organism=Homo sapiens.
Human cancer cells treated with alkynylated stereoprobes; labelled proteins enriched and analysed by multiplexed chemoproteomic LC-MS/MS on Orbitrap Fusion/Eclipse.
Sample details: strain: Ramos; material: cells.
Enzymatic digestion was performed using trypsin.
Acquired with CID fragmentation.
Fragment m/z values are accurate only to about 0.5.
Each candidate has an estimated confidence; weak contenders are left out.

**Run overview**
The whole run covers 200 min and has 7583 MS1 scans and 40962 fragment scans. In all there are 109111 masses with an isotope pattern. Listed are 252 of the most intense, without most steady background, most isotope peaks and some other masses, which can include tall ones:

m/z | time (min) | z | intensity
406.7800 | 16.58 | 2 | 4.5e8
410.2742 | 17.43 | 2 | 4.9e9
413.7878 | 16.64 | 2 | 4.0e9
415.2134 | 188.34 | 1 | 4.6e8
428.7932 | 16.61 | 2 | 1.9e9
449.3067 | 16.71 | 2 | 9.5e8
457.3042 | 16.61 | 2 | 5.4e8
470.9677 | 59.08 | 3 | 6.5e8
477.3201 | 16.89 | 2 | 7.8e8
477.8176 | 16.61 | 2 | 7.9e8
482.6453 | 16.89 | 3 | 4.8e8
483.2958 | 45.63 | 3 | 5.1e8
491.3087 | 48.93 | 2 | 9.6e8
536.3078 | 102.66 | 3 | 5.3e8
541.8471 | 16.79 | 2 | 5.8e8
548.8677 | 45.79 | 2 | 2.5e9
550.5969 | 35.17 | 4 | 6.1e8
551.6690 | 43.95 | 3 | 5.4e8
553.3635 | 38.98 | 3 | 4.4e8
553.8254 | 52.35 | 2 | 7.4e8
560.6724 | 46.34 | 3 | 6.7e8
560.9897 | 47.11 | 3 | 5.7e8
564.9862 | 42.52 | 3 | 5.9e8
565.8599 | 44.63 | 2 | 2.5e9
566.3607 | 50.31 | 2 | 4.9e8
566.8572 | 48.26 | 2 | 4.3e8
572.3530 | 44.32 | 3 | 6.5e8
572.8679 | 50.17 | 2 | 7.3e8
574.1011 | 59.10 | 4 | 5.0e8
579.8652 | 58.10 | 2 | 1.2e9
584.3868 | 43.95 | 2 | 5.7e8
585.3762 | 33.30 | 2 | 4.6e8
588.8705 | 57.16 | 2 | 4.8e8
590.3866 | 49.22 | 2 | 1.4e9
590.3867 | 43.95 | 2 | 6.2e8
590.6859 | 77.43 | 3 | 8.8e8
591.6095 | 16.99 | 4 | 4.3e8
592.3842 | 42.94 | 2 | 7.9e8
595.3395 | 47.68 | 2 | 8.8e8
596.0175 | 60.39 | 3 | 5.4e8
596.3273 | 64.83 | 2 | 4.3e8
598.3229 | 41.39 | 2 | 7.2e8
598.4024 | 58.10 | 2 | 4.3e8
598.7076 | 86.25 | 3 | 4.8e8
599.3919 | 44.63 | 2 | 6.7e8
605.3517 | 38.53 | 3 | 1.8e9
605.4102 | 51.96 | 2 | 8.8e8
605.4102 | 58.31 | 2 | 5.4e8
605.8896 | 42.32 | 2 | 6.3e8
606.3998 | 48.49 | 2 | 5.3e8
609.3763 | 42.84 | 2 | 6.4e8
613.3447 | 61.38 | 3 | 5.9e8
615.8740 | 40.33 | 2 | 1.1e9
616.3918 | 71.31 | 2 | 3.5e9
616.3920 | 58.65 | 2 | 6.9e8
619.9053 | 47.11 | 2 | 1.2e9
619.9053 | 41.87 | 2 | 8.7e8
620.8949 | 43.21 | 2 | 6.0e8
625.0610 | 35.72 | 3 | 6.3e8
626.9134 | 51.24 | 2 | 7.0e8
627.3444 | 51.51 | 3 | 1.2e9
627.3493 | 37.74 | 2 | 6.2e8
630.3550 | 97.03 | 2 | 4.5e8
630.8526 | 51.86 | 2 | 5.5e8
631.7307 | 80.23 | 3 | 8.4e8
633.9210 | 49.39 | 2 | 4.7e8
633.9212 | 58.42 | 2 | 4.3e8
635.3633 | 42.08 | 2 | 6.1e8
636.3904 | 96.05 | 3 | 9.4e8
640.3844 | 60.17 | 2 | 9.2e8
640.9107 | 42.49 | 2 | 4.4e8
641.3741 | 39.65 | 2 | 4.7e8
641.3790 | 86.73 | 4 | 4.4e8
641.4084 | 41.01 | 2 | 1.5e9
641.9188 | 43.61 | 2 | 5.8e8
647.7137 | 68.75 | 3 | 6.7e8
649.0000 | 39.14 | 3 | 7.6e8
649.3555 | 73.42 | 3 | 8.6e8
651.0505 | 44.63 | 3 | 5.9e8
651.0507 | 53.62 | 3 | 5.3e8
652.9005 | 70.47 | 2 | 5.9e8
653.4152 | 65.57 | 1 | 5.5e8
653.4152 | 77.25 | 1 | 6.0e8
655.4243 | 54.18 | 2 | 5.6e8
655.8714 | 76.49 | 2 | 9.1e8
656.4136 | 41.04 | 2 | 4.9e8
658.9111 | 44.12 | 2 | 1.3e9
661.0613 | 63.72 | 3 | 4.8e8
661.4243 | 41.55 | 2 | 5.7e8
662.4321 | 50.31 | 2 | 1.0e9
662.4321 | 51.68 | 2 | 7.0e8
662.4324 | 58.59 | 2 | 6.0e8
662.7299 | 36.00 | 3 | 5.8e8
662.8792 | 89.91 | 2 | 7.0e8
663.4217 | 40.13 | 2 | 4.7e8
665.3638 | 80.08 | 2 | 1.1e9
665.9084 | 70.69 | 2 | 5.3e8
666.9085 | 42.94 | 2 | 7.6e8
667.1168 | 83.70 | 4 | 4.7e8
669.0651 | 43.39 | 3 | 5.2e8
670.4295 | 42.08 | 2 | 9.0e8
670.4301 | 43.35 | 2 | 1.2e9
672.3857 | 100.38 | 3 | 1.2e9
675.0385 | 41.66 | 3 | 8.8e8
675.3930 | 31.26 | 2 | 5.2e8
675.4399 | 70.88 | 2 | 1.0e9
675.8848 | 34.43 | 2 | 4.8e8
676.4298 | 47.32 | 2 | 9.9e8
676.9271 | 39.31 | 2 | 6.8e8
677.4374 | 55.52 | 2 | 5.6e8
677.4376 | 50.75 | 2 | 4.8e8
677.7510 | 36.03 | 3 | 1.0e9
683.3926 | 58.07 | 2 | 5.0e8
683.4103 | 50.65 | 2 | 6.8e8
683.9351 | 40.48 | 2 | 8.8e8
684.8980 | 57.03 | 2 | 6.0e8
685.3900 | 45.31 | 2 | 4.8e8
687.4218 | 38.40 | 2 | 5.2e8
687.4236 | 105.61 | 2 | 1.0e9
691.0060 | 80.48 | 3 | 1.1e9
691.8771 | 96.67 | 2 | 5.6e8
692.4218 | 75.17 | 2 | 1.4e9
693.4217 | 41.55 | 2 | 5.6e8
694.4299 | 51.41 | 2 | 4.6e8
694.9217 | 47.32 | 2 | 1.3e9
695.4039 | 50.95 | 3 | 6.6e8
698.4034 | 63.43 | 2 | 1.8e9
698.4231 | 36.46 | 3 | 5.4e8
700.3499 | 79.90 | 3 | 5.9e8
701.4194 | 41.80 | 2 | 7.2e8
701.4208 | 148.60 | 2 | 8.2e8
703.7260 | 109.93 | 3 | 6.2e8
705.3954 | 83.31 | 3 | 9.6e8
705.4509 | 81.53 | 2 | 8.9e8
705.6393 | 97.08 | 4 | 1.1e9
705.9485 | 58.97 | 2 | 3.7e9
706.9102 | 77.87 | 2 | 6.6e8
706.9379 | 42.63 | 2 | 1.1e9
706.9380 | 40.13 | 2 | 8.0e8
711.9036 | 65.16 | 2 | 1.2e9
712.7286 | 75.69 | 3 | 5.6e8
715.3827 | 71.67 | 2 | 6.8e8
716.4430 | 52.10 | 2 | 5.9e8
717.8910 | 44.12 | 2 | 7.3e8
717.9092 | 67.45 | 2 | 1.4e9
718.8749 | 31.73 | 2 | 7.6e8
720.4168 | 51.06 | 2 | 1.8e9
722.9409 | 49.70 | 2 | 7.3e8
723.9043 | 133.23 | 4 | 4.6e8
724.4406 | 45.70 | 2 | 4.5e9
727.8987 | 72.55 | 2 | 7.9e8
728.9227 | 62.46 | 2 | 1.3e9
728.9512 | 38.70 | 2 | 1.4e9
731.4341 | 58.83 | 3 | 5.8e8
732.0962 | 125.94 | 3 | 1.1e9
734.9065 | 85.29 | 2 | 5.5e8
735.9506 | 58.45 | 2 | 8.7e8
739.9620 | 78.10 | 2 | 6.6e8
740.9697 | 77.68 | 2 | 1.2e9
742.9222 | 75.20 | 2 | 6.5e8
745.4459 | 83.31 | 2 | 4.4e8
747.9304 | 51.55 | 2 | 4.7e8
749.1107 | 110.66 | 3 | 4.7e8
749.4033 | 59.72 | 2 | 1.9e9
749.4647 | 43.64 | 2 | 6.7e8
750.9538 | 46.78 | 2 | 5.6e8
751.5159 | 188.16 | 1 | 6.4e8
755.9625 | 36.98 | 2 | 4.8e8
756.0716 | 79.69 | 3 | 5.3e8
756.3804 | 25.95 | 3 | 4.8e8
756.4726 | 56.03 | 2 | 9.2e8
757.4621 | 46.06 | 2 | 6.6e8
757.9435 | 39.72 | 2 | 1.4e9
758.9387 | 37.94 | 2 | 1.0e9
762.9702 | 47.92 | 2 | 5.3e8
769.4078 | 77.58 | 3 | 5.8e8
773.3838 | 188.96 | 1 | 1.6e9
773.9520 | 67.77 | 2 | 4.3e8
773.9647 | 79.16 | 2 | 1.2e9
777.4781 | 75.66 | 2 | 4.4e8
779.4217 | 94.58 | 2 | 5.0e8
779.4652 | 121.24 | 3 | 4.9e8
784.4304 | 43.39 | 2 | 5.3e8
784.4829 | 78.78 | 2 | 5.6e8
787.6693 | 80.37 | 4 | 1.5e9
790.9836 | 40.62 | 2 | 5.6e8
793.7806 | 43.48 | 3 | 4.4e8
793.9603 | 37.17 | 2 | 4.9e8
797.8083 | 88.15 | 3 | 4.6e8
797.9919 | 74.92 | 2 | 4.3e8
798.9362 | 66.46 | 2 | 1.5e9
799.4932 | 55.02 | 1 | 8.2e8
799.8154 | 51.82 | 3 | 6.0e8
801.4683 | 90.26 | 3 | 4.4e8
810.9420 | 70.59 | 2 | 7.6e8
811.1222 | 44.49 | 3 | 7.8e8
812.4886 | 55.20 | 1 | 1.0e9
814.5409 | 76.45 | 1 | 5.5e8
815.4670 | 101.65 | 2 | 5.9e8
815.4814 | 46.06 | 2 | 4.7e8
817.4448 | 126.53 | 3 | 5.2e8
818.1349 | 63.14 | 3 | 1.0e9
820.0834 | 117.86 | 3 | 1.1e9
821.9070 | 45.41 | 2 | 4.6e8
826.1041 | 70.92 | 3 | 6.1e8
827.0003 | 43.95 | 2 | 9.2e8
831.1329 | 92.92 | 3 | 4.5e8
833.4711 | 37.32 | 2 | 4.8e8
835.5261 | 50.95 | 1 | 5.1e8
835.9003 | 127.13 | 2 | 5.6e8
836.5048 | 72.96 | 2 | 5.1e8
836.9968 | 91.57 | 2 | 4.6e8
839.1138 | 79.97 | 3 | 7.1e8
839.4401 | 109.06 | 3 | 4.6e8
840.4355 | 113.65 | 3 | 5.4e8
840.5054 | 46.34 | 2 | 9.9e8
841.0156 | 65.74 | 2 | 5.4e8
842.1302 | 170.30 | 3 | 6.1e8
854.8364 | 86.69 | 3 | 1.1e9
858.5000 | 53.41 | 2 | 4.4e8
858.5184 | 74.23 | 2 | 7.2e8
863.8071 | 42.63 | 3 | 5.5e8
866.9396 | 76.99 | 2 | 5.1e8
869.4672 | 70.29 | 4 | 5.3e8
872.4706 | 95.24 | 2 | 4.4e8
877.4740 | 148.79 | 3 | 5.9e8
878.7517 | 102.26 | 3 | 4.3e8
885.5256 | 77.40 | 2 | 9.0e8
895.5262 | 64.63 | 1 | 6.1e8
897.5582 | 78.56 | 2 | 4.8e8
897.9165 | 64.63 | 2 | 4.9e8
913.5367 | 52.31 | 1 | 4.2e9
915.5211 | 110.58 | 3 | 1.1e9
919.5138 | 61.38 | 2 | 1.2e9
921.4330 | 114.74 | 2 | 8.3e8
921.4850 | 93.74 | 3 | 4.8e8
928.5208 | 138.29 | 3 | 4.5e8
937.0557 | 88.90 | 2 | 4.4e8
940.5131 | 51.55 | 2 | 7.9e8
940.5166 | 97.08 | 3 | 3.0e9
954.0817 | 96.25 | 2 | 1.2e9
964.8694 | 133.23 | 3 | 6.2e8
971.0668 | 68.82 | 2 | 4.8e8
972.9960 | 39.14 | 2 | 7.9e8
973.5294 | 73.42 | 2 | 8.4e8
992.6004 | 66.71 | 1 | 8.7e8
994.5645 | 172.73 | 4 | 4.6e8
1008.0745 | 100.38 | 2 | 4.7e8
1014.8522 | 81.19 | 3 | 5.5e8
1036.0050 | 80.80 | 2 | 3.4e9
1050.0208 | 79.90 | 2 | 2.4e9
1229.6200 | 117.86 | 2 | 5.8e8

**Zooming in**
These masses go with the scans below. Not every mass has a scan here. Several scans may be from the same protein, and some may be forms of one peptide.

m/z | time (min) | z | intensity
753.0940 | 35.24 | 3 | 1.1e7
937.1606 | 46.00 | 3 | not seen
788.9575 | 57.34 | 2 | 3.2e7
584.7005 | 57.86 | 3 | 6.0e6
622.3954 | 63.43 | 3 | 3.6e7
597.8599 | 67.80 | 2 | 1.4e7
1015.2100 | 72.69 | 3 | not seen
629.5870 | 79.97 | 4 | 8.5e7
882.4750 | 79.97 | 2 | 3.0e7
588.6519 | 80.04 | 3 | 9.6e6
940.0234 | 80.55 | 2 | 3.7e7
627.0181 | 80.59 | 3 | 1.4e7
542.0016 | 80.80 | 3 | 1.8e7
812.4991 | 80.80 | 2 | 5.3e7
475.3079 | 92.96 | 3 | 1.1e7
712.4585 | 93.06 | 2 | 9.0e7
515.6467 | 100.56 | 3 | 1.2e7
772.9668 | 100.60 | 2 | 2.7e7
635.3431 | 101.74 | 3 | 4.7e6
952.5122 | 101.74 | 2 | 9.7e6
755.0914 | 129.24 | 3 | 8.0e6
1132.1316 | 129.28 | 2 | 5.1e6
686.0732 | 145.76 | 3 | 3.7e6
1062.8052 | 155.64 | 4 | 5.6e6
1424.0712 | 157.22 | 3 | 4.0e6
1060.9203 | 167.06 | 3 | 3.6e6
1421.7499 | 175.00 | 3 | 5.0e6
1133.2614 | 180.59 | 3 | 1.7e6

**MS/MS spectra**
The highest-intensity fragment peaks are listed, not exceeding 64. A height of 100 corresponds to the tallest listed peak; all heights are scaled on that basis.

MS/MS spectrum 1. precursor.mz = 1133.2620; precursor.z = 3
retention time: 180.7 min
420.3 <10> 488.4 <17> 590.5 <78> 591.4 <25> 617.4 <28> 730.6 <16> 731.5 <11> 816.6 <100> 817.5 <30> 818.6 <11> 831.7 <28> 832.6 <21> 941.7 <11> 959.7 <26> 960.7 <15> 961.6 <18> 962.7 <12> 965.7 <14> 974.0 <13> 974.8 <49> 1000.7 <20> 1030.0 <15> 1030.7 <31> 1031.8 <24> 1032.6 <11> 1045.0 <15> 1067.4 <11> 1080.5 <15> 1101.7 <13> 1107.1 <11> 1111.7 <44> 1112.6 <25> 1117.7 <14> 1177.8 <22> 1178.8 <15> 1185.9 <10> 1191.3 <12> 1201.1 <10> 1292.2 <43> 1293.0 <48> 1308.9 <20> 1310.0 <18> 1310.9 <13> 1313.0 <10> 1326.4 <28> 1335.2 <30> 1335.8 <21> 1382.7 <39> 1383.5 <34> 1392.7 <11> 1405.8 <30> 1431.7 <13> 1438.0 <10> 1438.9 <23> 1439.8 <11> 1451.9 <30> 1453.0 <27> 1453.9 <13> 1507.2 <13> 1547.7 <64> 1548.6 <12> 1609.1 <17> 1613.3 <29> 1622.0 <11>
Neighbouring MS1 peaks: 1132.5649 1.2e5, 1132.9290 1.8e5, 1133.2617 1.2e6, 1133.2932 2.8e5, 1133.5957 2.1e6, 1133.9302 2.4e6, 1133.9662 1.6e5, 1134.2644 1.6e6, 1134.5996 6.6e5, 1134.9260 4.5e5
Proposed peptide: (tmtpro)-DGLPEPSEPPQPLEGLEMFAQTIETVLR
P(correct): 0.99
Protein: Autophagy-related protein 2 homolog A (ATG2A, Q2TAZ0)
Marked peaks: 816.6 -> b5; 590.5 -> b3; 1030.7 -> y9; 1451.9 -> b11; 817.5 -> b5 isotope; 617.4 -> y5; 831.7 -> y7; 1453.0 -> b11 isotope; 959.7 -> y8; 591.4 -> b3 isotope; 1031.8 -> y9 isotope; 1177.8 -> y10; 1000.7 -> b7; 1308.9 -> y11; 1310.0 -> y11 isotope; 488.4 -> y4; 730.6 -> y6; 1178.8 -> y10 isotope; 960.7 -> y8 isotope; 974.0 -> y17++; 1101.7 -> a8; 420.3 -> b1

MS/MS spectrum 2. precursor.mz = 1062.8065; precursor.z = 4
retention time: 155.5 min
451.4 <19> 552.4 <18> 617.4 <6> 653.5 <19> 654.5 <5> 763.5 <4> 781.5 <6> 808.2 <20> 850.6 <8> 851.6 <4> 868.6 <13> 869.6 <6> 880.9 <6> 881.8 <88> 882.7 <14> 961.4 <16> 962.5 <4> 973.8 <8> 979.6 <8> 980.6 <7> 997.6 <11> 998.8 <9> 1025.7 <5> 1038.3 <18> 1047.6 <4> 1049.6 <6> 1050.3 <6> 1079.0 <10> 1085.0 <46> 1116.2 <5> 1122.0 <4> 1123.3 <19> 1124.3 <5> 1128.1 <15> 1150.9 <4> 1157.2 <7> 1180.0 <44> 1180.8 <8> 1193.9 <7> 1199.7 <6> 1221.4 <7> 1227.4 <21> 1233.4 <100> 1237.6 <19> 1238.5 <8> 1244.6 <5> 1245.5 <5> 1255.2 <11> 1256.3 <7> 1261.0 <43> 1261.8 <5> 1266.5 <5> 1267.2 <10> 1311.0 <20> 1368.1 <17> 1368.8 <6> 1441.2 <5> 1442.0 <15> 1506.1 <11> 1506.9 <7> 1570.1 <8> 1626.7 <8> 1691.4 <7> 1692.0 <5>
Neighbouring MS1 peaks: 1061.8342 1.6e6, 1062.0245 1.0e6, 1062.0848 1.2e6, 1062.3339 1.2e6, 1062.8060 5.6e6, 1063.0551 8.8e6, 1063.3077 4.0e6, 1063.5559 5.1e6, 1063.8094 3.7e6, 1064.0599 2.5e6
Proposed peptide: (tmtpro)-GPSEGFTSDK(tmtpro)FPSEGLLDFNFEQLESQTTK(tmtpro)
P(correct): 0.99
Protein: Zinc finger protein 106 (ZNF106, Q9H2Y7)
Marked peaks: 881.8 -> b11++; 1180.0 -> b17++; 1311.0 -> b19++; 808.2 -> b10++; 1237.6 -> b18++; 451.4 -> y1; 653.5 -> y3; 1123.3 -> b16++; 1038.3 -> b14++; 552.4 -> y2; 1368.1 -> b20++; 868.6 -> y5; 1506.1 -> b22++; 997.6 -> y6; 998.8 -> y6 isotope; 1570.1 -> b23++; 979.6 -> y6-H2O; 850.6 -> y5-H2O; 973.8 -> b13++; 781.5 -> y4; 1049.6 -> b8-H2O; 869.6 -> y5 isotope; 1050.3 -> y15-H2O++; 654.5 -> y3 isotope; 851.6 -> y5-H2O isotope; 763.5 -> y4-H2O

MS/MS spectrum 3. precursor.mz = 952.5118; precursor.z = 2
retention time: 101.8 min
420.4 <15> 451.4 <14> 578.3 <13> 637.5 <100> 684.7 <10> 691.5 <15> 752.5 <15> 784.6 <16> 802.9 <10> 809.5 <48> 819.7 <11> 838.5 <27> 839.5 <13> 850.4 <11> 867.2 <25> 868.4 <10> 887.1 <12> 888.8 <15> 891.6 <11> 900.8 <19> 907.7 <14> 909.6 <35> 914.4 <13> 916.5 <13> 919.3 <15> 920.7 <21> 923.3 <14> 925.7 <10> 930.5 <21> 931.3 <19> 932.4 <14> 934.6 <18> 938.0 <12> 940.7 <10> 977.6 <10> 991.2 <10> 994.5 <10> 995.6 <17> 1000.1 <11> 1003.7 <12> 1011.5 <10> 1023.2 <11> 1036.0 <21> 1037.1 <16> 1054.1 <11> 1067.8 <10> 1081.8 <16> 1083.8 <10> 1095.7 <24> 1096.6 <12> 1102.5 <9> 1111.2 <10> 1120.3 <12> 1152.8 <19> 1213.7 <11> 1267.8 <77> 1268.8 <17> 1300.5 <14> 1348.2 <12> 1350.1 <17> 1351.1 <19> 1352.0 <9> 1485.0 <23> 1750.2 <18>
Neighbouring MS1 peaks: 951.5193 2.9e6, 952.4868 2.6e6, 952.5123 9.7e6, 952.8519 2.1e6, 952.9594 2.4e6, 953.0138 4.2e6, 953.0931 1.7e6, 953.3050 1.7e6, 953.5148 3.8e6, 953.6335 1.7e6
Proposed peptide: (tmtpro)-DGTLFAWGN(deam)GEK(tmtpro)
P(correct): 0.99
Protein: Eukaryotic translation initiation factor 2A (EIF2A, Q9BY44)
Marked peaks: 637.5 -> y3; 1267.8 -> b9; 809.5 -> y5; 909.6 -> b6; 838.5 -> b5; 1095.7 -> b7; 1485.0 -> y11; 1152.8 -> b8; 995.6 -> y6; 1268.8 -> b9 isotope; 420.4 -> b1; 752.5 -> y4; 691.5 -> b4; 451.4 -> y1; 839.5 -> b5 isotope; 1096.6 -> b7 isotope; 891.6 -> b6-H2O; 1213.7 -> y8; 977.6 -> y6-H2O

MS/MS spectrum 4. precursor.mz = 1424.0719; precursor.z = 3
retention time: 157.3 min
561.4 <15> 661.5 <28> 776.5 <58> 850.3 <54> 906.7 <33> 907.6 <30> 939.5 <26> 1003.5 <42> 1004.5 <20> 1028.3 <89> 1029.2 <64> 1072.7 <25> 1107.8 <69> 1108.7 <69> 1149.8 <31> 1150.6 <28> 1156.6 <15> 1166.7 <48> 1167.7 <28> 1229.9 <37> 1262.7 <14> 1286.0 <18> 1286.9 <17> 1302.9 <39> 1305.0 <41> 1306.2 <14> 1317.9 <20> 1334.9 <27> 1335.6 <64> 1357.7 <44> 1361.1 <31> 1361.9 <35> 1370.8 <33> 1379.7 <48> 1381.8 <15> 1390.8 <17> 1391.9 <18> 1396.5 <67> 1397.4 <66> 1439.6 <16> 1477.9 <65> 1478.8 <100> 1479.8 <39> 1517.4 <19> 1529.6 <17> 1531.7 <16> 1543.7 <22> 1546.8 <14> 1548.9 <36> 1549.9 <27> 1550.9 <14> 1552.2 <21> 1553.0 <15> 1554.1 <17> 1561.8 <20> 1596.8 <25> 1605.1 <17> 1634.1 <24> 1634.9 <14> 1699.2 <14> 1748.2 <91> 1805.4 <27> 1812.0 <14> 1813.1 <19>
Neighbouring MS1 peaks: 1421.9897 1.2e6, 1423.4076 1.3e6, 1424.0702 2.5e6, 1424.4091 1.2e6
Proposed peptide: (tmtpro)-AAVDDYPLPSHLDLPSFAPPAQLAPTIYPSEEGVTER picked at isotope +2
P(correct): 0.70
Next best: (tmtpro)-AAVDDYPLPSHLDLPSFAPPAQ(deam)LAPTIYPSEEGVTER picked at isotope +1 (0.15)
Deamidation and a 13C precursor both add about 1 Da.
Protein: Autophagy-related protein 2 homolog A (ATG2A, Q2TAZ0)
Marked peaks for the first candidate: 1028.3 -> y19++; 1107.8 -> b18++; 1396.5 -> b24++; 1477.9 -> y13; 776.5 -> b5; 850.3 -> b13++; 1166.7 -> y10; 1003.5 -> y9; 1548.9 -> y14; 906.7 -> b14++ or y8; 1149.8 -> b8; 1361.1 -> b23++; 661.5 -> b4; 1150.6 -> b8 isotope; 1167.7 -> y10 isotope; 1549.9 -> y14 isotope; 939.5 -> b6; 1552.2 -> b27++; 1004.5 -> y9 isotope; 1813.1 -> b14 isotope; 1286.0 -> y24++; 1390.8 -> y26-H2O++; 1156.6 -> b19++; 561.4 -> y5; 1262.7 -> y11-NH3; 1812.0 -> b14

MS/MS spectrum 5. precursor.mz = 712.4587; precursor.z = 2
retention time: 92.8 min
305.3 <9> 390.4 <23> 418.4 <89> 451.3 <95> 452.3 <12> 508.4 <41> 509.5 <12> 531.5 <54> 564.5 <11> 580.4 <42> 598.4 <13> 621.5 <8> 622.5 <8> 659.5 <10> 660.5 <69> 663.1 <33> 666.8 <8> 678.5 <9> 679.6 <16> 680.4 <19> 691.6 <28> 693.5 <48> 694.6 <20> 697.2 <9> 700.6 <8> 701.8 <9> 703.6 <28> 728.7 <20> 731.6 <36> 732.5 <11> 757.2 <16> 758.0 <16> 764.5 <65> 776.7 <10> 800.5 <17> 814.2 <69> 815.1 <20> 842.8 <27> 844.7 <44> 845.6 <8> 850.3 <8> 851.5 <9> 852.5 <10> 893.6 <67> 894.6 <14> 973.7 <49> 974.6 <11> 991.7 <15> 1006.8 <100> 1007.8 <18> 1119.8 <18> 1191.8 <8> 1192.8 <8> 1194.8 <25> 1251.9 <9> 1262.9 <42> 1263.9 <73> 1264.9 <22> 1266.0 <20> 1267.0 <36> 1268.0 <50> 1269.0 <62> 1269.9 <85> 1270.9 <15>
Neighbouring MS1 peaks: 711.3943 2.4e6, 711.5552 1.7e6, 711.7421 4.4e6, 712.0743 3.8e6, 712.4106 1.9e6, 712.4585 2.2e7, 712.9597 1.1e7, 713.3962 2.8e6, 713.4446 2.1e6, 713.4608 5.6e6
Proposed peptide: (tmtpro)-LIEALEK(tmtpro)
P(correct): 0.95
Protein: Kinesin-like protein KIF23 (KIF23, Q02241) (or a close relative)
Marked peaks: 1006.8 -> y6; 451.3 -> y1; 418.4 -> b1; 660.5 -> b3; 893.6 -> y5; 764.5 -> y4; 531.5 -> b2; 973.7 -> b6; 693.5 -> y3; 844.7 -> b5; 580.4 -> y2; 731.6 -> b4; 390.4 -> a1; 694.6 -> y3 isotope; 1007.8 -> y6 isotope; 894.6 -> y5 isotope; 452.3 -> y1 isotope; 732.5 -> b4 isotope; 974.6 -> b6 isotope; 845.6 -> b5 isotope

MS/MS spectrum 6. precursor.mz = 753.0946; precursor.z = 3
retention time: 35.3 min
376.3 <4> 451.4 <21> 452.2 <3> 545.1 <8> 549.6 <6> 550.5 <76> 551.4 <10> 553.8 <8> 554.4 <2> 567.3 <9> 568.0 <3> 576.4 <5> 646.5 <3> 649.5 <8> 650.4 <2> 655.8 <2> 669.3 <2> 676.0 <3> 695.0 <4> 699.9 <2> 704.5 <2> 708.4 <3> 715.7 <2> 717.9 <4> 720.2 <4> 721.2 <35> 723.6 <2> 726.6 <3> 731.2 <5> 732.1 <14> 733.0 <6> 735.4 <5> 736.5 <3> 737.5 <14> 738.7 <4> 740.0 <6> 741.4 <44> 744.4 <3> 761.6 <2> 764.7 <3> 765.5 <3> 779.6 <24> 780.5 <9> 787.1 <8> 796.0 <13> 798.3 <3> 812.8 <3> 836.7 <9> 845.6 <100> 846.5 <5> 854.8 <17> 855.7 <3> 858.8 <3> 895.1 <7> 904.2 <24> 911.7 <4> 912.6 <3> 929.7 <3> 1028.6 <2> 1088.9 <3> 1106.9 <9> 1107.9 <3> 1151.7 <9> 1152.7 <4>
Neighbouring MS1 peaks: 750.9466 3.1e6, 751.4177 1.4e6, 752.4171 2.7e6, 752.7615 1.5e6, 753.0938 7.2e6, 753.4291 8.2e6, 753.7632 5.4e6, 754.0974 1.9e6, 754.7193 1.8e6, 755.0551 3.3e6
Proposed peptide: (tmtpro)-ASSASAPSSTPTGTTVVK(tmtpro)
P(correct): 0.90
Protein: Nuclear factor related to kappa-B-binding protein (NFRKB, Q6P4R8)
Marked peaks: 845.6 -> b16-H2O++ or y15-H2O++; 550.5 -> y2 or b3; 904.2 -> b17++; 779.6 -> b6; 451.4 -> y1; 854.8 -> y15++ or b16++; 796.0 -> b15-H2O++; 1106.9 -> y8; 1151.7 -> b10; 780.5 -> b6 isotope; 567.3 -> b10-H2O++; 649.5 -> y3; 740.0 -> y12++; 576.4 -> b10++; 1152.7 -> b10 isotope; 376.3 -> b1; 1107.9 -> y8 isotope; 650.4 -> y3 isotope

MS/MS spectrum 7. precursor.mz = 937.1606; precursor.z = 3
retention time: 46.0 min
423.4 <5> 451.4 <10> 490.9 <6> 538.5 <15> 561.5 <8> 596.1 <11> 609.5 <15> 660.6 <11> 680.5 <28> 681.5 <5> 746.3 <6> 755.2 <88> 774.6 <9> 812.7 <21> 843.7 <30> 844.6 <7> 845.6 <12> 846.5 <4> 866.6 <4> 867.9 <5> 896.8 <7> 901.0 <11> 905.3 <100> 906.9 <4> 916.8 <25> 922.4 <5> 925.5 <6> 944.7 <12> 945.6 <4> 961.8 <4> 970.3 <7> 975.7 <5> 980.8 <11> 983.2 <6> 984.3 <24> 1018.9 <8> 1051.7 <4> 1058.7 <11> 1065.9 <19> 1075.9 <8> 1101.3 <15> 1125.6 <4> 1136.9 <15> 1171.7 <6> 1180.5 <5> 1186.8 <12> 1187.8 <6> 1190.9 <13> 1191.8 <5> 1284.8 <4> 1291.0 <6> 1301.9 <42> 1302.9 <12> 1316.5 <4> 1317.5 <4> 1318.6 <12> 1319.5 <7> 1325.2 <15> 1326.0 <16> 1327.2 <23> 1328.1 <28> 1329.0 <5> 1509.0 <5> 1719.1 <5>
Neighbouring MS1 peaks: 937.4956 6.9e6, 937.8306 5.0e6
Proposed peptide: unassigned

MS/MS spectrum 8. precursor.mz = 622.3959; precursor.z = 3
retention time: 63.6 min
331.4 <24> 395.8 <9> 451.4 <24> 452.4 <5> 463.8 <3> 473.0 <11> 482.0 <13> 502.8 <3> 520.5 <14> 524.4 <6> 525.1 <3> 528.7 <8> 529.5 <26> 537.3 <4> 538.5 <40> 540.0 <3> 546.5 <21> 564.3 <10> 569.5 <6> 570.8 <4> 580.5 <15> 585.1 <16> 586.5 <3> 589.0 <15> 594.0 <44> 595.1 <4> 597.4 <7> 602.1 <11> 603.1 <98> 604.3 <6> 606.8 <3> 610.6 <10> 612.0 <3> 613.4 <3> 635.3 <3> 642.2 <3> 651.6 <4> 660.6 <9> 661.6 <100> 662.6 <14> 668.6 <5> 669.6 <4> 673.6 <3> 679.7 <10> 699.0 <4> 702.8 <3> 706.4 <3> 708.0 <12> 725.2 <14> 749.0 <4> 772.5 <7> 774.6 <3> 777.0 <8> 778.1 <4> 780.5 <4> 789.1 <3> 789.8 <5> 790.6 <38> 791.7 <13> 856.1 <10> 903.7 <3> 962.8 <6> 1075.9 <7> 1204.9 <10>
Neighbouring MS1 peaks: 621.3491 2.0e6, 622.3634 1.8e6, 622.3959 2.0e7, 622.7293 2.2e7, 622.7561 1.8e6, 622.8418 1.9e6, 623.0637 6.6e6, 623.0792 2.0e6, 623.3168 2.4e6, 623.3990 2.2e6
Proposed peptide: LK(tmtpro)DISTLEPLK(tmtpro)
P(correct): 0.70
Next best: IK(tmtpro)DLSTIEPLK(tmtpro) (0.30)
Mass alone cannot separate the I and L versions.
Protein: Acidic leucine-rich nuclear phosphoprotein 32 family member A (ANP32A, P39687) (or a close relative)
Marked peaks for the first candidate: 661.6 -> y3; 603.1 -> y8++ or b8++; 594.0 -> b8-H2O++ or y8-H2O++; 538.5 -> b7++; 790.6 -> y4; 529.5 -> b2-NH3 or b7-H2O++; 451.4 -> y1; 331.4 -> b3++ or y3++; 546.5 -> b2 or y7++; 585.1 -> y10+++; 662.6 -> y3 isotope; 482.0 -> b6++; 791.7 -> y4 isotope; 708.0 -> b10++; 473.0 -> b6-H2O++; 1204.9 -> y8 or b8; 395.8 -> y4++; 660.6 -> y9++; 1075.9 -> b7; 772.5 -> y4-H2O; 962.8 -> b6; 903.7 -> y5; 774.6 -> b4

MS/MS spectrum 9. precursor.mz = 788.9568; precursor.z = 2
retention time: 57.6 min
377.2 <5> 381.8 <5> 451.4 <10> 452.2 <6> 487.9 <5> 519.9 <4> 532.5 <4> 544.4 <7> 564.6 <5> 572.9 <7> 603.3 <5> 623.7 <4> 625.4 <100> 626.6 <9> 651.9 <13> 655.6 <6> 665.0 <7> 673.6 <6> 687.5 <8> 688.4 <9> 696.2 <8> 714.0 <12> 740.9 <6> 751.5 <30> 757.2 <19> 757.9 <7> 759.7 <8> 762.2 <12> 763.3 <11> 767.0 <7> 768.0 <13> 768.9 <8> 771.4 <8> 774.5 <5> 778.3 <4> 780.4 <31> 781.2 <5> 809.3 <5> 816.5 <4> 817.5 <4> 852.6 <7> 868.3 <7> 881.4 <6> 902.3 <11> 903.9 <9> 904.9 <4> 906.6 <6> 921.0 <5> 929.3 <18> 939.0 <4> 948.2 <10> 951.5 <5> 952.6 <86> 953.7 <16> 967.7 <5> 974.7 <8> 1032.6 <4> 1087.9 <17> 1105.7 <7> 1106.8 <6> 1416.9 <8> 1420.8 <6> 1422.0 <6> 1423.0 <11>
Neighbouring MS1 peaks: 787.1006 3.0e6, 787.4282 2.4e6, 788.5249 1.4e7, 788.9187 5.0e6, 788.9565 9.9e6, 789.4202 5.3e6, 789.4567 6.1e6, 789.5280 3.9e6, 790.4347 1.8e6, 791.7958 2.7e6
Proposed peptide: (tmtpro)-RLSELALGTGAQG
P(correct): 0.99
Protein: [F-actin]-monooxygenase MICAL1 (MICAL1, Q8TDZ2)
Marked peaks: 780.4 -> precursor-H2O++; 751.5 -> b12++; 1087.9 -> b7; 903.9 -> b5; 687.5 -> b11++; 974.7 -> b6; 904.9 -> b5 isotope

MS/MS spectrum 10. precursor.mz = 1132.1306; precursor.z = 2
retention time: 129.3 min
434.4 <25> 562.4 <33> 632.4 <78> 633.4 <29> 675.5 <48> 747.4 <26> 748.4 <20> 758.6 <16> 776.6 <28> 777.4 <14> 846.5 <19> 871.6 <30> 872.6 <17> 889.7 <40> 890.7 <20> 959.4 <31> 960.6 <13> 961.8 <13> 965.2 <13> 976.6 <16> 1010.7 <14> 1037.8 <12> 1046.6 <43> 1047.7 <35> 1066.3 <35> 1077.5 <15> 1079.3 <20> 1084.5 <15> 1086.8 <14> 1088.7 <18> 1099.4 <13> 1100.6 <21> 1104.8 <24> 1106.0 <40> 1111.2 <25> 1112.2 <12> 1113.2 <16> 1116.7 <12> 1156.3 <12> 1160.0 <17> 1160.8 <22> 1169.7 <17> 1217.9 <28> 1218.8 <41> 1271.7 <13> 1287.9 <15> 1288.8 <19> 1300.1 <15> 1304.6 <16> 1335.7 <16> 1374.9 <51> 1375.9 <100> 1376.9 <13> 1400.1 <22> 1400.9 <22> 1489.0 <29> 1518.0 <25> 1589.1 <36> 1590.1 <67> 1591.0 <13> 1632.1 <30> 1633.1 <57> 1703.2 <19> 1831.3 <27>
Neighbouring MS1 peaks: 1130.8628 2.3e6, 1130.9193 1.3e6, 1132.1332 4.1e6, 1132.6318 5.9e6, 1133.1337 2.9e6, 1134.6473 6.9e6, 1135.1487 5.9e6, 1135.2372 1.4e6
Proposed peptide: (tmtpro)-EQITISQLSLVDLAGSER
P(correct): 0.99
Protein: Kinesin-like protein KIF23 (KIF23, Q02241)
Marked peaks: 632.4 -> y6; 1374.9 -> y13; 675.5 -> b3; 1046.6 -> y10; 889.7 -> b5; 1589.1 -> y15; 1047.7 -> y10 isotope; 562.4 -> b2; 959.4 -> y9; 871.6 -> b5-H2O; 1632.1 -> b12; 1489.0 -> a11; 633.4 -> y6 isotope; 1217.9 -> b8; 776.6 -> b4; 747.4 -> y7; 434.4 -> b1; 1104.8 -> b7; 1400.9 -> b10-NH3; 890.7 -> b5 isotope; 846.5 -> y8; 758.6 -> b4-H2O; 976.6 -> b6; 777.4 -> b4 isotope; 1086.8 -> b7-H2O

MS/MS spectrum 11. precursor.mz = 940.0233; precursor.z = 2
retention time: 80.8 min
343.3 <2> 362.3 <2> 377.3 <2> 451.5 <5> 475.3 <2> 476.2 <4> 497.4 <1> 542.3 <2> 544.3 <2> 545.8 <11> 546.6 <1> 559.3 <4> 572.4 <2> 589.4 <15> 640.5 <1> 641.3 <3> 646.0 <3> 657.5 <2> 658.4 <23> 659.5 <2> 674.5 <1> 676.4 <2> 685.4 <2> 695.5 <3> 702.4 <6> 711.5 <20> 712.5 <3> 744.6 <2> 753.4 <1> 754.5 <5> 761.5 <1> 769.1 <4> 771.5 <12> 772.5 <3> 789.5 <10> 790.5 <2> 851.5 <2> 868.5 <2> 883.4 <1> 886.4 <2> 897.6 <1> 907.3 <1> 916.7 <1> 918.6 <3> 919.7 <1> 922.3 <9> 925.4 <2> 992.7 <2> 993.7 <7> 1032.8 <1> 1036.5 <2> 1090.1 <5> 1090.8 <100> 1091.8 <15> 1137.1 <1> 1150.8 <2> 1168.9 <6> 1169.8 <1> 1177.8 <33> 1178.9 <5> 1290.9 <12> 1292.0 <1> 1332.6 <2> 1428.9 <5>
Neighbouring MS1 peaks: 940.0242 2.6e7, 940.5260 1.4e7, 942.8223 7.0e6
Proposed peptide: INDFVLSPGPQPYK(tmtpro)
P(correct): 0.99
Protein: Eukaryotic translation initiation factor 2A (EIF2A, Q9BY44)
Marked peaks: 1090.8 -> y7; 1177.8 -> y8; 711.5 -> y3; 1091.8 -> y7 isotope; 589.4 -> b5; 771.5 -> b7-H2O; 1290.9 -> y9; 545.8 -> y7++; 789.5 -> b7; 993.7 -> y6; 1168.9 -> b11; 702.4 -> b6; 451.5 -> y1; 1178.9 -> y8 isotope; 1428.9 -> b13; 769.1 -> y11++; 695.5 -> y10++; 918.6 -> y5-H2O; 712.5 -> y3 isotope; 646.0 -> y9++; 1150.8 -> b11-H2O; 868.5 -> b8-H2O; 790.5 -> b7 isotope; 1292.0 -> y9 isotope; 1169.8 -> b11 isotope

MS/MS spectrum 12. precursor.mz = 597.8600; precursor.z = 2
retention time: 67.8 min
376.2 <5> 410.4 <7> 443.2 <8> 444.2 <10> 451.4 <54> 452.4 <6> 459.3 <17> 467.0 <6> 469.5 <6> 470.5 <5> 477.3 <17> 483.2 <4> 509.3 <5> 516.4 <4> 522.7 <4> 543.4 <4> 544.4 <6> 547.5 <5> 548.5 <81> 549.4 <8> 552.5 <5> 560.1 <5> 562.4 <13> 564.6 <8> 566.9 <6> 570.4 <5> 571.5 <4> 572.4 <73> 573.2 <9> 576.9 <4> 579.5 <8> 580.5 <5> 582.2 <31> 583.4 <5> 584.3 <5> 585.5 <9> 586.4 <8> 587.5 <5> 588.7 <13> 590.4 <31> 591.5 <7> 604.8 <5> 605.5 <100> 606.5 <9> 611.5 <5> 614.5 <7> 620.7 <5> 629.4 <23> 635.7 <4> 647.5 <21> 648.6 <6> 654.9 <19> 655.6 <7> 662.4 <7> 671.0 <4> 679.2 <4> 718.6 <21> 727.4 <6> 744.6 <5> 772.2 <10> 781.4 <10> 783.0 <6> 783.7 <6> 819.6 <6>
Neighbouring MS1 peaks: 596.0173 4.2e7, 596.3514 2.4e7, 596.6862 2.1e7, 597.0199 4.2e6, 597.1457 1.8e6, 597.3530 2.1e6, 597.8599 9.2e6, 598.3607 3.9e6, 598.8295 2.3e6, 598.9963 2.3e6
Proposed peptide: FDITIGPK(tmtpro)
P(correct): 0.99
Protein: AP-3 complex subunit mu-1 (AP3M1, Q9Y2T2)
Marked peaks: 605.5 -> y3; 548.5 -> y2; 572.4 -> b5-H2O; 451.4 -> y1; 590.4 -> b5; 629.4 -> b6-H2O; 718.6 -> y4; 647.5 -> b6; 459.3 -> b4-H2O; 477.3 -> b4; 562.4 -> a5; 606.5 -> y3 isotope; 573.2 -> b5-H2O isotope; 549.4 -> y2 isotope; 591.5 -> b5 isotope; 648.6 -> b6 isotope; 819.6 -> y5; 452.4 -> y1 isotope; 376.2 -> b3

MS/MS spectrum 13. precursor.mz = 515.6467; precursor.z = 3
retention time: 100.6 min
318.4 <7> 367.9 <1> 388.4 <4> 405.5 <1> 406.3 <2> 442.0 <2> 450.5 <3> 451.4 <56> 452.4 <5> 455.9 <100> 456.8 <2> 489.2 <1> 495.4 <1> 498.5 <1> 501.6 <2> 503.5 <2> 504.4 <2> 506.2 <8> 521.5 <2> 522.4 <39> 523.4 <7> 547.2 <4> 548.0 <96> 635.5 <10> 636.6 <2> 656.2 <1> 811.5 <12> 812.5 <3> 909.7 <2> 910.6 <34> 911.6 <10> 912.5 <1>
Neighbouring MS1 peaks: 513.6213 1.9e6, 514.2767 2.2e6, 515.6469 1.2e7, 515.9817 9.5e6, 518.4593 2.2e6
Proposed peptide: (tmtpro)-DLYDVLAK(tmtpro)
P(correct): 0.99
Protein: [F-actin]-monooxygenase MICAL1 (MICAL1, Q8TDZ2)
Marked peaks: 455.9 -> b5++; 548.0 -> b7++; 451.4 -> y1; 522.4 -> y2; 910.6 -> b5; 811.5 -> b4; 635.5 -> y3; 911.6 -> b5 isotope; 318.4 -> y3++; 523.4 -> y2 isotope; 452.4 -> y1 isotope; 812.5 -> b4 isotope; 406.3 -> b4++; 504.4 -> y2-H2O; 636.6 -> y3 isotope

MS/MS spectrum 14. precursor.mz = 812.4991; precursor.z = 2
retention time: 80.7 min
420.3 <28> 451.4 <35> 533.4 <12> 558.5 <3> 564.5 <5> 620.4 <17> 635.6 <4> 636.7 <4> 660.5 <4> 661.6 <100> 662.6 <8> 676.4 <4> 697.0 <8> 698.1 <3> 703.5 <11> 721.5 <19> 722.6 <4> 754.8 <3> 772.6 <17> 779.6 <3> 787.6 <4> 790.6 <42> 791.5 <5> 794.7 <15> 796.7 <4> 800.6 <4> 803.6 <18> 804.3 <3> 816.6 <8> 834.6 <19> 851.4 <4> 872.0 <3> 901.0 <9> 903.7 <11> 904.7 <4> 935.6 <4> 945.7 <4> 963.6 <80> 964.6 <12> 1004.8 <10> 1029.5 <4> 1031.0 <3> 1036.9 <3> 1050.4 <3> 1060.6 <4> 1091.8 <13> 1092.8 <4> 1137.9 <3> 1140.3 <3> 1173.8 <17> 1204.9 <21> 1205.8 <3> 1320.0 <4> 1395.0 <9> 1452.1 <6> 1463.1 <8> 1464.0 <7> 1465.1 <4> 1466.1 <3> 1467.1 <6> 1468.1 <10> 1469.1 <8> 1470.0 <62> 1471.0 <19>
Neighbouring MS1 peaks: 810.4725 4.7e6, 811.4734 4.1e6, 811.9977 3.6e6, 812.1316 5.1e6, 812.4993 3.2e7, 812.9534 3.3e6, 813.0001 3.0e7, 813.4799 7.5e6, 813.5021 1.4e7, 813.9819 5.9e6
Proposed peptide: (tmtpro)-DLSTIEPLK(tmtpro)
P(correct): 0.95
Next best: (tmtpro)-DISTLEPLK(tmtpro) (0.05)
Mass alone cannot separate the I and L versions.
Protein: Acidic leucine-rich nuclear phosphoprotein 32 family member A (ANP32A, P39687) (or a close relative)
Marked peaks for the first candidate: 661.6 -> y3; 963.6 -> b6; 790.6 -> y4; 451.4 -> y1; 420.3 -> b1; 1204.9 -> y8; 721.5 -> b4; 834.6 -> b5; 803.6 -> precursor-H2O++; 1173.8 -> b8; 620.4 -> b3; 772.6 -> y4-H2O; 1091.8 -> y7; 964.6 -> b6 isotope; 533.4 -> b2; 903.7 -> y5; 703.5 -> b4-H2O; 1004.8 -> y6; 662.6 -> y3 isotope; 816.6 -> b5-H2O; 564.5 -> y2; 791.5 -> y4 isotope; 935.6 -> a6; 722.6 -> b4 isotope; 1060.6 -> b7; 904.7 -> y5 isotope; 1092.8 -> y7 isotope; 945.7 -> b6-H2O; 1205.8 -> y8 isotope

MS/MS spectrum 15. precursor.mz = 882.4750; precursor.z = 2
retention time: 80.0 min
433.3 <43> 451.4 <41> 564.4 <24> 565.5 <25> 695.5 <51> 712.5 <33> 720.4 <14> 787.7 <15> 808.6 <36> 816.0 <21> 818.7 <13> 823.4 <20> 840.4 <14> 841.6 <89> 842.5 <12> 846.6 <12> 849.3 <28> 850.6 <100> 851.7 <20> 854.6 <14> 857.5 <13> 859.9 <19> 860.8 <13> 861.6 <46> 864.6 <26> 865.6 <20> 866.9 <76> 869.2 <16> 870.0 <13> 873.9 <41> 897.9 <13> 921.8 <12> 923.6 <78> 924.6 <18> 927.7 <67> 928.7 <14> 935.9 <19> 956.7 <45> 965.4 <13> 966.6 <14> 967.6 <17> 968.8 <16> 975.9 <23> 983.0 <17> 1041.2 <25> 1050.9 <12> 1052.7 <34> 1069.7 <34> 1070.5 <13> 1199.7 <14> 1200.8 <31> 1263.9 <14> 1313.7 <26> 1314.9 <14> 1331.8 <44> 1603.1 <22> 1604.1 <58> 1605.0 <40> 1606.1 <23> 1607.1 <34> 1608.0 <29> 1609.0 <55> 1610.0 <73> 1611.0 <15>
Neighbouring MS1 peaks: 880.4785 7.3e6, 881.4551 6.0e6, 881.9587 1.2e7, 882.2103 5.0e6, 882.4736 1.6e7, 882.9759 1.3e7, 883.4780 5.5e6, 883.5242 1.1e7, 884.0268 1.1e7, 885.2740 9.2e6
Proposed peptide: (tmtpro)-QMMIDEFNK(tmtpro)
P(correct): 0.99
Protein: Kinesin-like protein KIF23 (KIF23, Q02241)
Marked peaks: 841.6 -> y4; 923.6 -> b5; 695.5 -> b3; 956.7 -> y5; 1331.8 -> y8; 433.3 -> b1; 451.4 -> y1; 873.9 -> precursor-H2O++; 808.6 -> b4; 1069.7 -> y6; 1052.7 -> b6 or y6-NH3; 712.5 -> y3; 1200.8 -> y7; 1313.7 -> b8; 565.5 -> y2; 564.4 -> b2; 924.6 -> b5 isotope; 1314.9 -> b8 isotope; 1199.7 -> b7; 1070.5 -> y6 isotope; 842.5 -> y4 isotope

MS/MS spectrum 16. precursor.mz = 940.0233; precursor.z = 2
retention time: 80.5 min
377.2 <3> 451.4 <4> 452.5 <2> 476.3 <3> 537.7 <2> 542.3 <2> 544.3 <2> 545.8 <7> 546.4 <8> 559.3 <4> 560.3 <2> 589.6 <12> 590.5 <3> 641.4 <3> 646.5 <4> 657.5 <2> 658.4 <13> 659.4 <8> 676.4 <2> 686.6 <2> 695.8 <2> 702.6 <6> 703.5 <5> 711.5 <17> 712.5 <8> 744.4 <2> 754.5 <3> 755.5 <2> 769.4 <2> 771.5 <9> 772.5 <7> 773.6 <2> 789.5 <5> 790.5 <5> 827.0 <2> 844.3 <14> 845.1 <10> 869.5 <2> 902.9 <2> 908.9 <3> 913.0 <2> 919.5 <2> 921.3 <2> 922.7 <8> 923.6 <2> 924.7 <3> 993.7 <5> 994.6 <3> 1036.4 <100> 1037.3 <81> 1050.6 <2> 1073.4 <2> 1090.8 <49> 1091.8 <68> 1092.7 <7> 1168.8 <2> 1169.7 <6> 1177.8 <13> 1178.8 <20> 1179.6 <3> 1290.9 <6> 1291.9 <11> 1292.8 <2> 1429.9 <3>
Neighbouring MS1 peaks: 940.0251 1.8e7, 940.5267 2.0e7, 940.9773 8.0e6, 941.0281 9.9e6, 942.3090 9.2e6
The same precursor as scan 11 and at about the same time. Shared peaks include that scan's b7, b11, y1, y3, y6, y7, y8 and y9.
Proposed peptide: INDFVLSPGPQPYK(tmtpro)
P(correct): 0.99
Protein: Eukaryotic translation initiation factor 2A (EIF2A, Q9BY44)
Marked peaks: 1090.8 -> y7; 711.5 -> y3; 1177.8 -> y8; 589.6 -> y8++ or b5; 771.5 -> b7-H2O; 712.5 -> y3 isotope; 1290.9 -> y9; 702.6 -> b6; 789.5 -> b7; 993.7 -> y6; 451.4 -> y1; 994.6 -> y6 isotope; 1168.8 -> b11; 869.5 -> b8-NH3

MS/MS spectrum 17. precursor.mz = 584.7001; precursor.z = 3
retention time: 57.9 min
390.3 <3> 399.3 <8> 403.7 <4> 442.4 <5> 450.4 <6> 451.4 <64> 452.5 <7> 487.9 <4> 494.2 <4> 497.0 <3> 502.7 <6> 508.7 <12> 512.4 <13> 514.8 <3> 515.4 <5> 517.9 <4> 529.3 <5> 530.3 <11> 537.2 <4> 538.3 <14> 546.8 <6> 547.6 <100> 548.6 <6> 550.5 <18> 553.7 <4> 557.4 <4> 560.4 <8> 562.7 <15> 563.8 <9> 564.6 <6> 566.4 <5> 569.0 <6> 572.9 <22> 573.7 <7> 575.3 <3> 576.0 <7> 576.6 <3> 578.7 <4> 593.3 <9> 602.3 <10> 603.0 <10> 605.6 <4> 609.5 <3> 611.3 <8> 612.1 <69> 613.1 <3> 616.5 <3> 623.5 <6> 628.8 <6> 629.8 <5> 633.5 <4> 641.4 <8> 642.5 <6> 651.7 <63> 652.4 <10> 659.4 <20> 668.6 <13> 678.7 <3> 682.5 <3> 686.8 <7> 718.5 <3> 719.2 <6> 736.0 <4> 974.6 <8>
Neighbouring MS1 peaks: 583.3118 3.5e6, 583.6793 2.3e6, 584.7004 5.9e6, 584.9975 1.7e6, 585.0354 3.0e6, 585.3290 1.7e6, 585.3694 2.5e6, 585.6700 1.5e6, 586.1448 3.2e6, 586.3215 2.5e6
Proposed peptide: DISTLEPLK(tmtpro)K(tmtpro)
P(correct): 0.70
Next best: DLSTIEPLK(tmtpro)K(tmtpro) (0.30)
Mass alone cannot separate the I and L versions.
Protein: Acidic leucine-rich nuclear phosphoprotein 32 family member A (ANP32A, P39687) (or a close relative)
Marked peaks for the first candidate: 547.6 -> y4++; 612.1 -> y5++; 451.4 -> y1; 651.7 -> b9++; 659.4 -> b6; 512.4 -> b5-H2O; 668.6 -> y6++; 530.3 -> b5; 603.0 -> y5-H2O++; 641.4 -> b6-H2O; 399.3 -> b4-H2O; 452.5 -> y1 isotope

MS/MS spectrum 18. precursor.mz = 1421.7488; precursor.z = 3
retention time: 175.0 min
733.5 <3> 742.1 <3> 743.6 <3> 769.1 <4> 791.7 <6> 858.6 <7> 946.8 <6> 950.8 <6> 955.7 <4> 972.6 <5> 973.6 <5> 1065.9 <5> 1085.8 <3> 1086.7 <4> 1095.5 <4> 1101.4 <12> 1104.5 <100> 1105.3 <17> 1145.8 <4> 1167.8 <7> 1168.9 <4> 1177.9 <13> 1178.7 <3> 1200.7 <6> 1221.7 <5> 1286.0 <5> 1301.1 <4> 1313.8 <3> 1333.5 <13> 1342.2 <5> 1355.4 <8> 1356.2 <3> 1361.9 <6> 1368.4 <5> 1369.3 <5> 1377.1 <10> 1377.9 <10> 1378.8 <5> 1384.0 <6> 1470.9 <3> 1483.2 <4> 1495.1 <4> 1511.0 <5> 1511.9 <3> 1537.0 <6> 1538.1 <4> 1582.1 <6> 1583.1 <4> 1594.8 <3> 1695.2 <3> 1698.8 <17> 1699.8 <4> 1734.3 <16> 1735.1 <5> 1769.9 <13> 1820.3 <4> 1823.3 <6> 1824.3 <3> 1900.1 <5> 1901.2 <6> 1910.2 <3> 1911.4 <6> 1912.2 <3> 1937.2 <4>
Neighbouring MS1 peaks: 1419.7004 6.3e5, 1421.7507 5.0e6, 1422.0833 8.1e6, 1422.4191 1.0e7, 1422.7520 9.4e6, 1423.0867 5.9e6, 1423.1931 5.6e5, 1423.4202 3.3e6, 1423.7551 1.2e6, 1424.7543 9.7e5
Proposed peptide: (tmtpro)-GPVGNEPLVTDVVLQSFPPLPSC(cam)EILDINDEQTLPR
P(correct): 0.90
Protein: Kinesin-like protein KIF23 (KIF23, Q02241)
Marked peaks: 1104.5 -> y19++; 1333.5 -> y23-NH3++; 1177.9 -> y20++; 1167.8 -> b9; 1384.0 -> b11; 1582.1 -> b13; 1901.2 -> y16 isotope; 1823.3 -> b15; 1200.7 -> y10; 1900.1 -> y16; 972.6 -> y8; 1583.1 -> b13 isotope; 1168.9 -> b9 isotope; 955.7 -> b7; 743.6 -> y6; 1313.8 -> y11; 1824.3 -> b15 isotope; 1085.8 -> y9; 1910.2 -> b16

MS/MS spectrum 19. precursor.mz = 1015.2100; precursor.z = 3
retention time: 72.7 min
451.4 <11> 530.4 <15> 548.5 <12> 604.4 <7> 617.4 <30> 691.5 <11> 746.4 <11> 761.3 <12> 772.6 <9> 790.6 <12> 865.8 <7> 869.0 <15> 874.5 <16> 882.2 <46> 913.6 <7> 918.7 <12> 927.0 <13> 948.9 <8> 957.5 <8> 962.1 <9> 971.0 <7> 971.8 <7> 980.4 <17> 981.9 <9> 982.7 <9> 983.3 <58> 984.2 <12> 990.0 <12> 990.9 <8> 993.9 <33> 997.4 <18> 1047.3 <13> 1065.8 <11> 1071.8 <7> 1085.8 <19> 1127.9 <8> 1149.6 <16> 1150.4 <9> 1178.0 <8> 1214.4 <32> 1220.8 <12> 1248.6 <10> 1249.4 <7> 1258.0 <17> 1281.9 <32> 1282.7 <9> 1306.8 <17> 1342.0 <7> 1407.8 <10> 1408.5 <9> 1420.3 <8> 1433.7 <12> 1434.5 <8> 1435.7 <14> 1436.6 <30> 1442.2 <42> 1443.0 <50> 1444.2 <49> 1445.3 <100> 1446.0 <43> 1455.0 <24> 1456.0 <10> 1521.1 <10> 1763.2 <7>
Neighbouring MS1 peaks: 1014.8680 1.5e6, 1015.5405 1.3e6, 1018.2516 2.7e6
Proposed peptide: (tmtpro)-GGGQSVQFTDIETLK(tmtpro)QESPNGSR
P(correct): 0.99
Protein: Kinesin-like protein KIF23 (KIF23, Q02241)
Marked peaks: 882.2 -> y13++; 1214.4 -> b17++; 1281.9 -> b10; 617.4 -> y6; 1085.8 -> b15++; 1258.0 -> b18++; 1306.8 -> y9; 1149.6 -> b16++ or b9-NH3; 874.5 -> y8; 530.4 -> y5; 1435.7 -> b22++; 918.7 -> b7; 790.6 -> b6; 1220.8 -> y19++; 761.3 -> y11++; 990.0 -> y15++; 1065.8 -> b8; 746.4 -> y7; 691.5 -> b5; 1521.1 -> y11; 772.6 -> b6-H2O; 1282.7 -> b10 isotope; 1127.9 -> y17++; 604.4 -> b4; 1342.0 -> y22++; 1763.2 -> y13

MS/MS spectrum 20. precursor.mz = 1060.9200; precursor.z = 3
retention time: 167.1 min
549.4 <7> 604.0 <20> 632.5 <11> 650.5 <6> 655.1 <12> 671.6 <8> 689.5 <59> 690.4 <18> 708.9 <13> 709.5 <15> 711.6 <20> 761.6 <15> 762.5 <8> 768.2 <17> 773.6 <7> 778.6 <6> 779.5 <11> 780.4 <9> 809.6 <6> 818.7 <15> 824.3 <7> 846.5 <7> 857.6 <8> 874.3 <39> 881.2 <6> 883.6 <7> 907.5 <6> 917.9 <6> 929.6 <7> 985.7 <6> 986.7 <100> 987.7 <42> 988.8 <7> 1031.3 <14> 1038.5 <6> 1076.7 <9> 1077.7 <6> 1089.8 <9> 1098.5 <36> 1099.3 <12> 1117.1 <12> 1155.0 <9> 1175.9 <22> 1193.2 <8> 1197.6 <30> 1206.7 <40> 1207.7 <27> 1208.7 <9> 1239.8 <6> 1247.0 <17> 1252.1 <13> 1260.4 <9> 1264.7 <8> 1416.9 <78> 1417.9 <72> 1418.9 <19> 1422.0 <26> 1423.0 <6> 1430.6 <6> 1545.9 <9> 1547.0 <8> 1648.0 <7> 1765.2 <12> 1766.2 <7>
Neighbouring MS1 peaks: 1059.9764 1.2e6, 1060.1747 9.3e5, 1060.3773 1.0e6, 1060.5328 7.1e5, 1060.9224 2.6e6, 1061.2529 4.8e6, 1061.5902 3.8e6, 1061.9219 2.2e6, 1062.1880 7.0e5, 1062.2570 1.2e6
Proposed peptide: (tmtpro)-LATVPAEPPAGLLTEPLPAMEQQTVFR
P(correct): 0.99
Protein: Autophagy-related protein 2 homolog A (ATG2A, Q2TAZ0)
Marked peaks: 986.7 -> b7; 1416.9 -> y12; 1417.9 -> y12 isotope; 689.5 -> b4; 987.7 -> b7 isotope; 1206.7 -> y10; 874.3 -> b15-H2O++; 1098.5 -> y20++; 1207.7 -> y10 isotope; 1422.0 -> b12; 711.6 -> b12++; 604.0 -> y10++; 690.4 -> b4 isotope; 768.2 -> b13++; 1247.0 -> y23++; 818.7 -> b14++; 761.6 -> y6-NH3; 1765.2 -> b15; 655.1 -> b11++; 632.5 -> y5-H2O; 1545.9 -> y13; 857.6 -> b6; 1547.0 -> y13 isotope; 671.6 -> b4-H2O; 762.5 -> y6-NH3 isotope; 1766.2 -> b15 isotope; 773.6 -> y13++; 824.3 -> y14++; 1038.5 -> y8; 1423.0 -> b12 isotope; 650.5 -> y5; 907.5 -> y7; 809.6 -> b14-H2O++; 1430.6 -> b25++; 778.6 -> y6

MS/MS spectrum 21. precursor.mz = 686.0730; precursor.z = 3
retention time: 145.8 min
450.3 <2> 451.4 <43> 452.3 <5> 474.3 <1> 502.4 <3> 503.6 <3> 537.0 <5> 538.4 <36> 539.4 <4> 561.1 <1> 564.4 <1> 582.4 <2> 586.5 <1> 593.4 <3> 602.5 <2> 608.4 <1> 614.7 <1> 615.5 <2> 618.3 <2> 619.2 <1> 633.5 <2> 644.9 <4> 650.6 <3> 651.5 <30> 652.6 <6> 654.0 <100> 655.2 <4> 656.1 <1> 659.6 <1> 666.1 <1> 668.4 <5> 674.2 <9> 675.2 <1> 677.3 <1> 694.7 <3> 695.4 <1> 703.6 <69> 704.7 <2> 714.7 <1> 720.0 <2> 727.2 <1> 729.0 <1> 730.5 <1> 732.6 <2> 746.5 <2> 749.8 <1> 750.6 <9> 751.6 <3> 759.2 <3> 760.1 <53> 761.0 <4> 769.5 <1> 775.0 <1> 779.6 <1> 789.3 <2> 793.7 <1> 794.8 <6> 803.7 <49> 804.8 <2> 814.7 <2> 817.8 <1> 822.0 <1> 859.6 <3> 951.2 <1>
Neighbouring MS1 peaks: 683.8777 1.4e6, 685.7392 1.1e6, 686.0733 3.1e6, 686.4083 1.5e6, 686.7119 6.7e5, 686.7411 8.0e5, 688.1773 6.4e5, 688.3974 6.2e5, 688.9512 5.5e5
Proposed peptide: (tmtpro)-ALLQEFDNAVLSK(tmtpro)
P(correct): 0.99
Protein: Kinesin-like protein KIF23 (KIF23, Q02241)
Marked peaks: 654.0 -> b9++; 703.6 -> b10++; 760.1 -> b11++; 803.7 -> b12++; 451.4 -> y1; 538.4 -> y2; 651.5 -> y3; 750.6 -> y4; 652.6 -> y3 isotope; 452.3 -> y1 isotope; 644.9 -> b9-H2O++; 539.4 -> y2 isotope; 859.6 -> b5; 751.6 -> y4 isotope; 602.5 -> b3

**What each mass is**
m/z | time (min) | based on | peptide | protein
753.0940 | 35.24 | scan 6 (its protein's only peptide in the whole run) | (tmtpro)-ASSASAPSSTPTGTTVVK(tmtpro) | NFRKB (rests on one peptide)
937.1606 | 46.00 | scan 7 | unlabelled | -
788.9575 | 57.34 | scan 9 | (tmtpro)-RLSELALGTGAQG | MICAL1
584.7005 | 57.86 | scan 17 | DISTLEPLK(tmtpro)K(tmtpro) (I or L uncertain) | ANP32A (or a close relative)
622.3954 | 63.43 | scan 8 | LK(tmtpro)DISTLEPLK(tmtpro) (I or L uncertain) | ANP32A (or a close relative)
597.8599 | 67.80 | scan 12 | FDITIGPK(tmtpro) | AP3M1
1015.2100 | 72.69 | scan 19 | (tmtpro)-GGGQSVQFTDIETLK(tmtpro)QESPNGSR | KIF23
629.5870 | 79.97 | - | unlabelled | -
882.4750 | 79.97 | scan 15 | (tmtpro)-QMMIDEFNK(tmtpro) | KIF23
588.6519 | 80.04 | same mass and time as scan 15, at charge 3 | (tmtpro)-QMMIDEFNK(tmtpro) | KIF23
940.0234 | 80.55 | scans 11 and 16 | INDFVLSPGPQPYK(tmtpro) | EIF2A
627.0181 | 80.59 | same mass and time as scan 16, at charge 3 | INDFVLSPGPQPYK(tmtpro) | EIF2A
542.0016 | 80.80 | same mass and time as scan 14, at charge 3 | (tmtpro)-DLSTIEPLK(tmtpro) | ANP32A (or a close relative)
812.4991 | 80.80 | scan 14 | (tmtpro)-DLSTIEPLK(tmtpro) | ANP32A (or a close relative)
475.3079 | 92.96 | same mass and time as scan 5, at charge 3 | (tmtpro)-LIEALEK(tmtpro) | KIF23 (or a close relative)
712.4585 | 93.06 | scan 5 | (tmtpro)-LIEALEK(tmtpro) | KIF23 (or a close relative)
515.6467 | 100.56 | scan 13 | (tmtpro)-DLYDVLAK(tmtpro) | MICAL1
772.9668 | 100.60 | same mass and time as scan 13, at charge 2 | (tmtpro)-DLYDVLAK(tmtpro) | MICAL1
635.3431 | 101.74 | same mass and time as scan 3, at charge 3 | (tmtpro)-DGTLFAWGN(deam)GEK(tmtpro) | EIF2A
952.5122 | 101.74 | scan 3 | (tmtpro)-DGTLFAWGN(deam)GEK(tmtpro) | EIF2A
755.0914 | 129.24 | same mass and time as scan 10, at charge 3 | (tmtpro)-EQITISQLSLVDLAGSER | KIF23
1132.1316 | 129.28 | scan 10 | (tmtpro)-EQITISQLSLVDLAGSER | KIF23
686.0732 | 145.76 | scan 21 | (tmtpro)-ALLQEFDNAVLSK(tmtpro) | KIF23
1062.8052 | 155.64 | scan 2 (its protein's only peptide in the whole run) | (tmtpro)-GPSEGFTSDK(tmtpro)FPSEGLLDFNFEQLESQTTK(tmtpro) | ZNF106 (rests on one peptide)
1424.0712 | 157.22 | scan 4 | (tmtpro)-AAVDDYPLPSHLDLPSFAPPAQLAPTIYPSEEGVTER picked at isotope +2 (uncertain) | ATG2A
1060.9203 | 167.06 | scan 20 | (tmtpro)-LATVPAEPPAGLLTEPLPAMEQQTVFR | ATG2A
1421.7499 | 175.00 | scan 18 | (tmtpro)-GPVGNEPLVTDVVLQSFPPLPSC(cam)EILDINDEQTLPR | KIF23
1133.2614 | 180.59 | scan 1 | (tmtpro)-DGLPEPSEPPQPLEGLEMFAQTIETVLR | ATG2A

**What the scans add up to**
- Scans 1, 4 and 20: 3 peptides of Autophagy-related protein 2 homolog A (ATG2A, Q2TAZ0). These scans cover residues 138-165, 609-635 and 995-1031 of its 1938 residues.
- Scans 3, 11 and 16: 2 peptides of Eukaryotic translation initiation factor 2A (EIF2A, Q9BY44). These scans cover residues 47-58 and 170-183 of its 585 residues.
- Scans 5, 10, 15, 18, 19 and 21: 6 peptides of Kinesin-like protein KIF23 (KIF23, Q02241). These scans cover residues 326-343, 461-503, 509-517, 524-536 and 885-907 of its 960 residues. 1 of the peptides could also come from a close relative.
- Scans 8, 14 and 17: 3 peptides of Acidic leucine-rich nuclear phosphoprotein 32 family member A (ANP32A, P39687). These scans cover residues 100-111 of its 249 residues. Each could also come from a close relative.
- Scans 9 and 13: 2 peptides of [F-actin]-monooxygenase MICAL1 (MICAL1, Q8TDZ2). These scans cover residues 481-488 and 1055-1067 of its 1067 residues.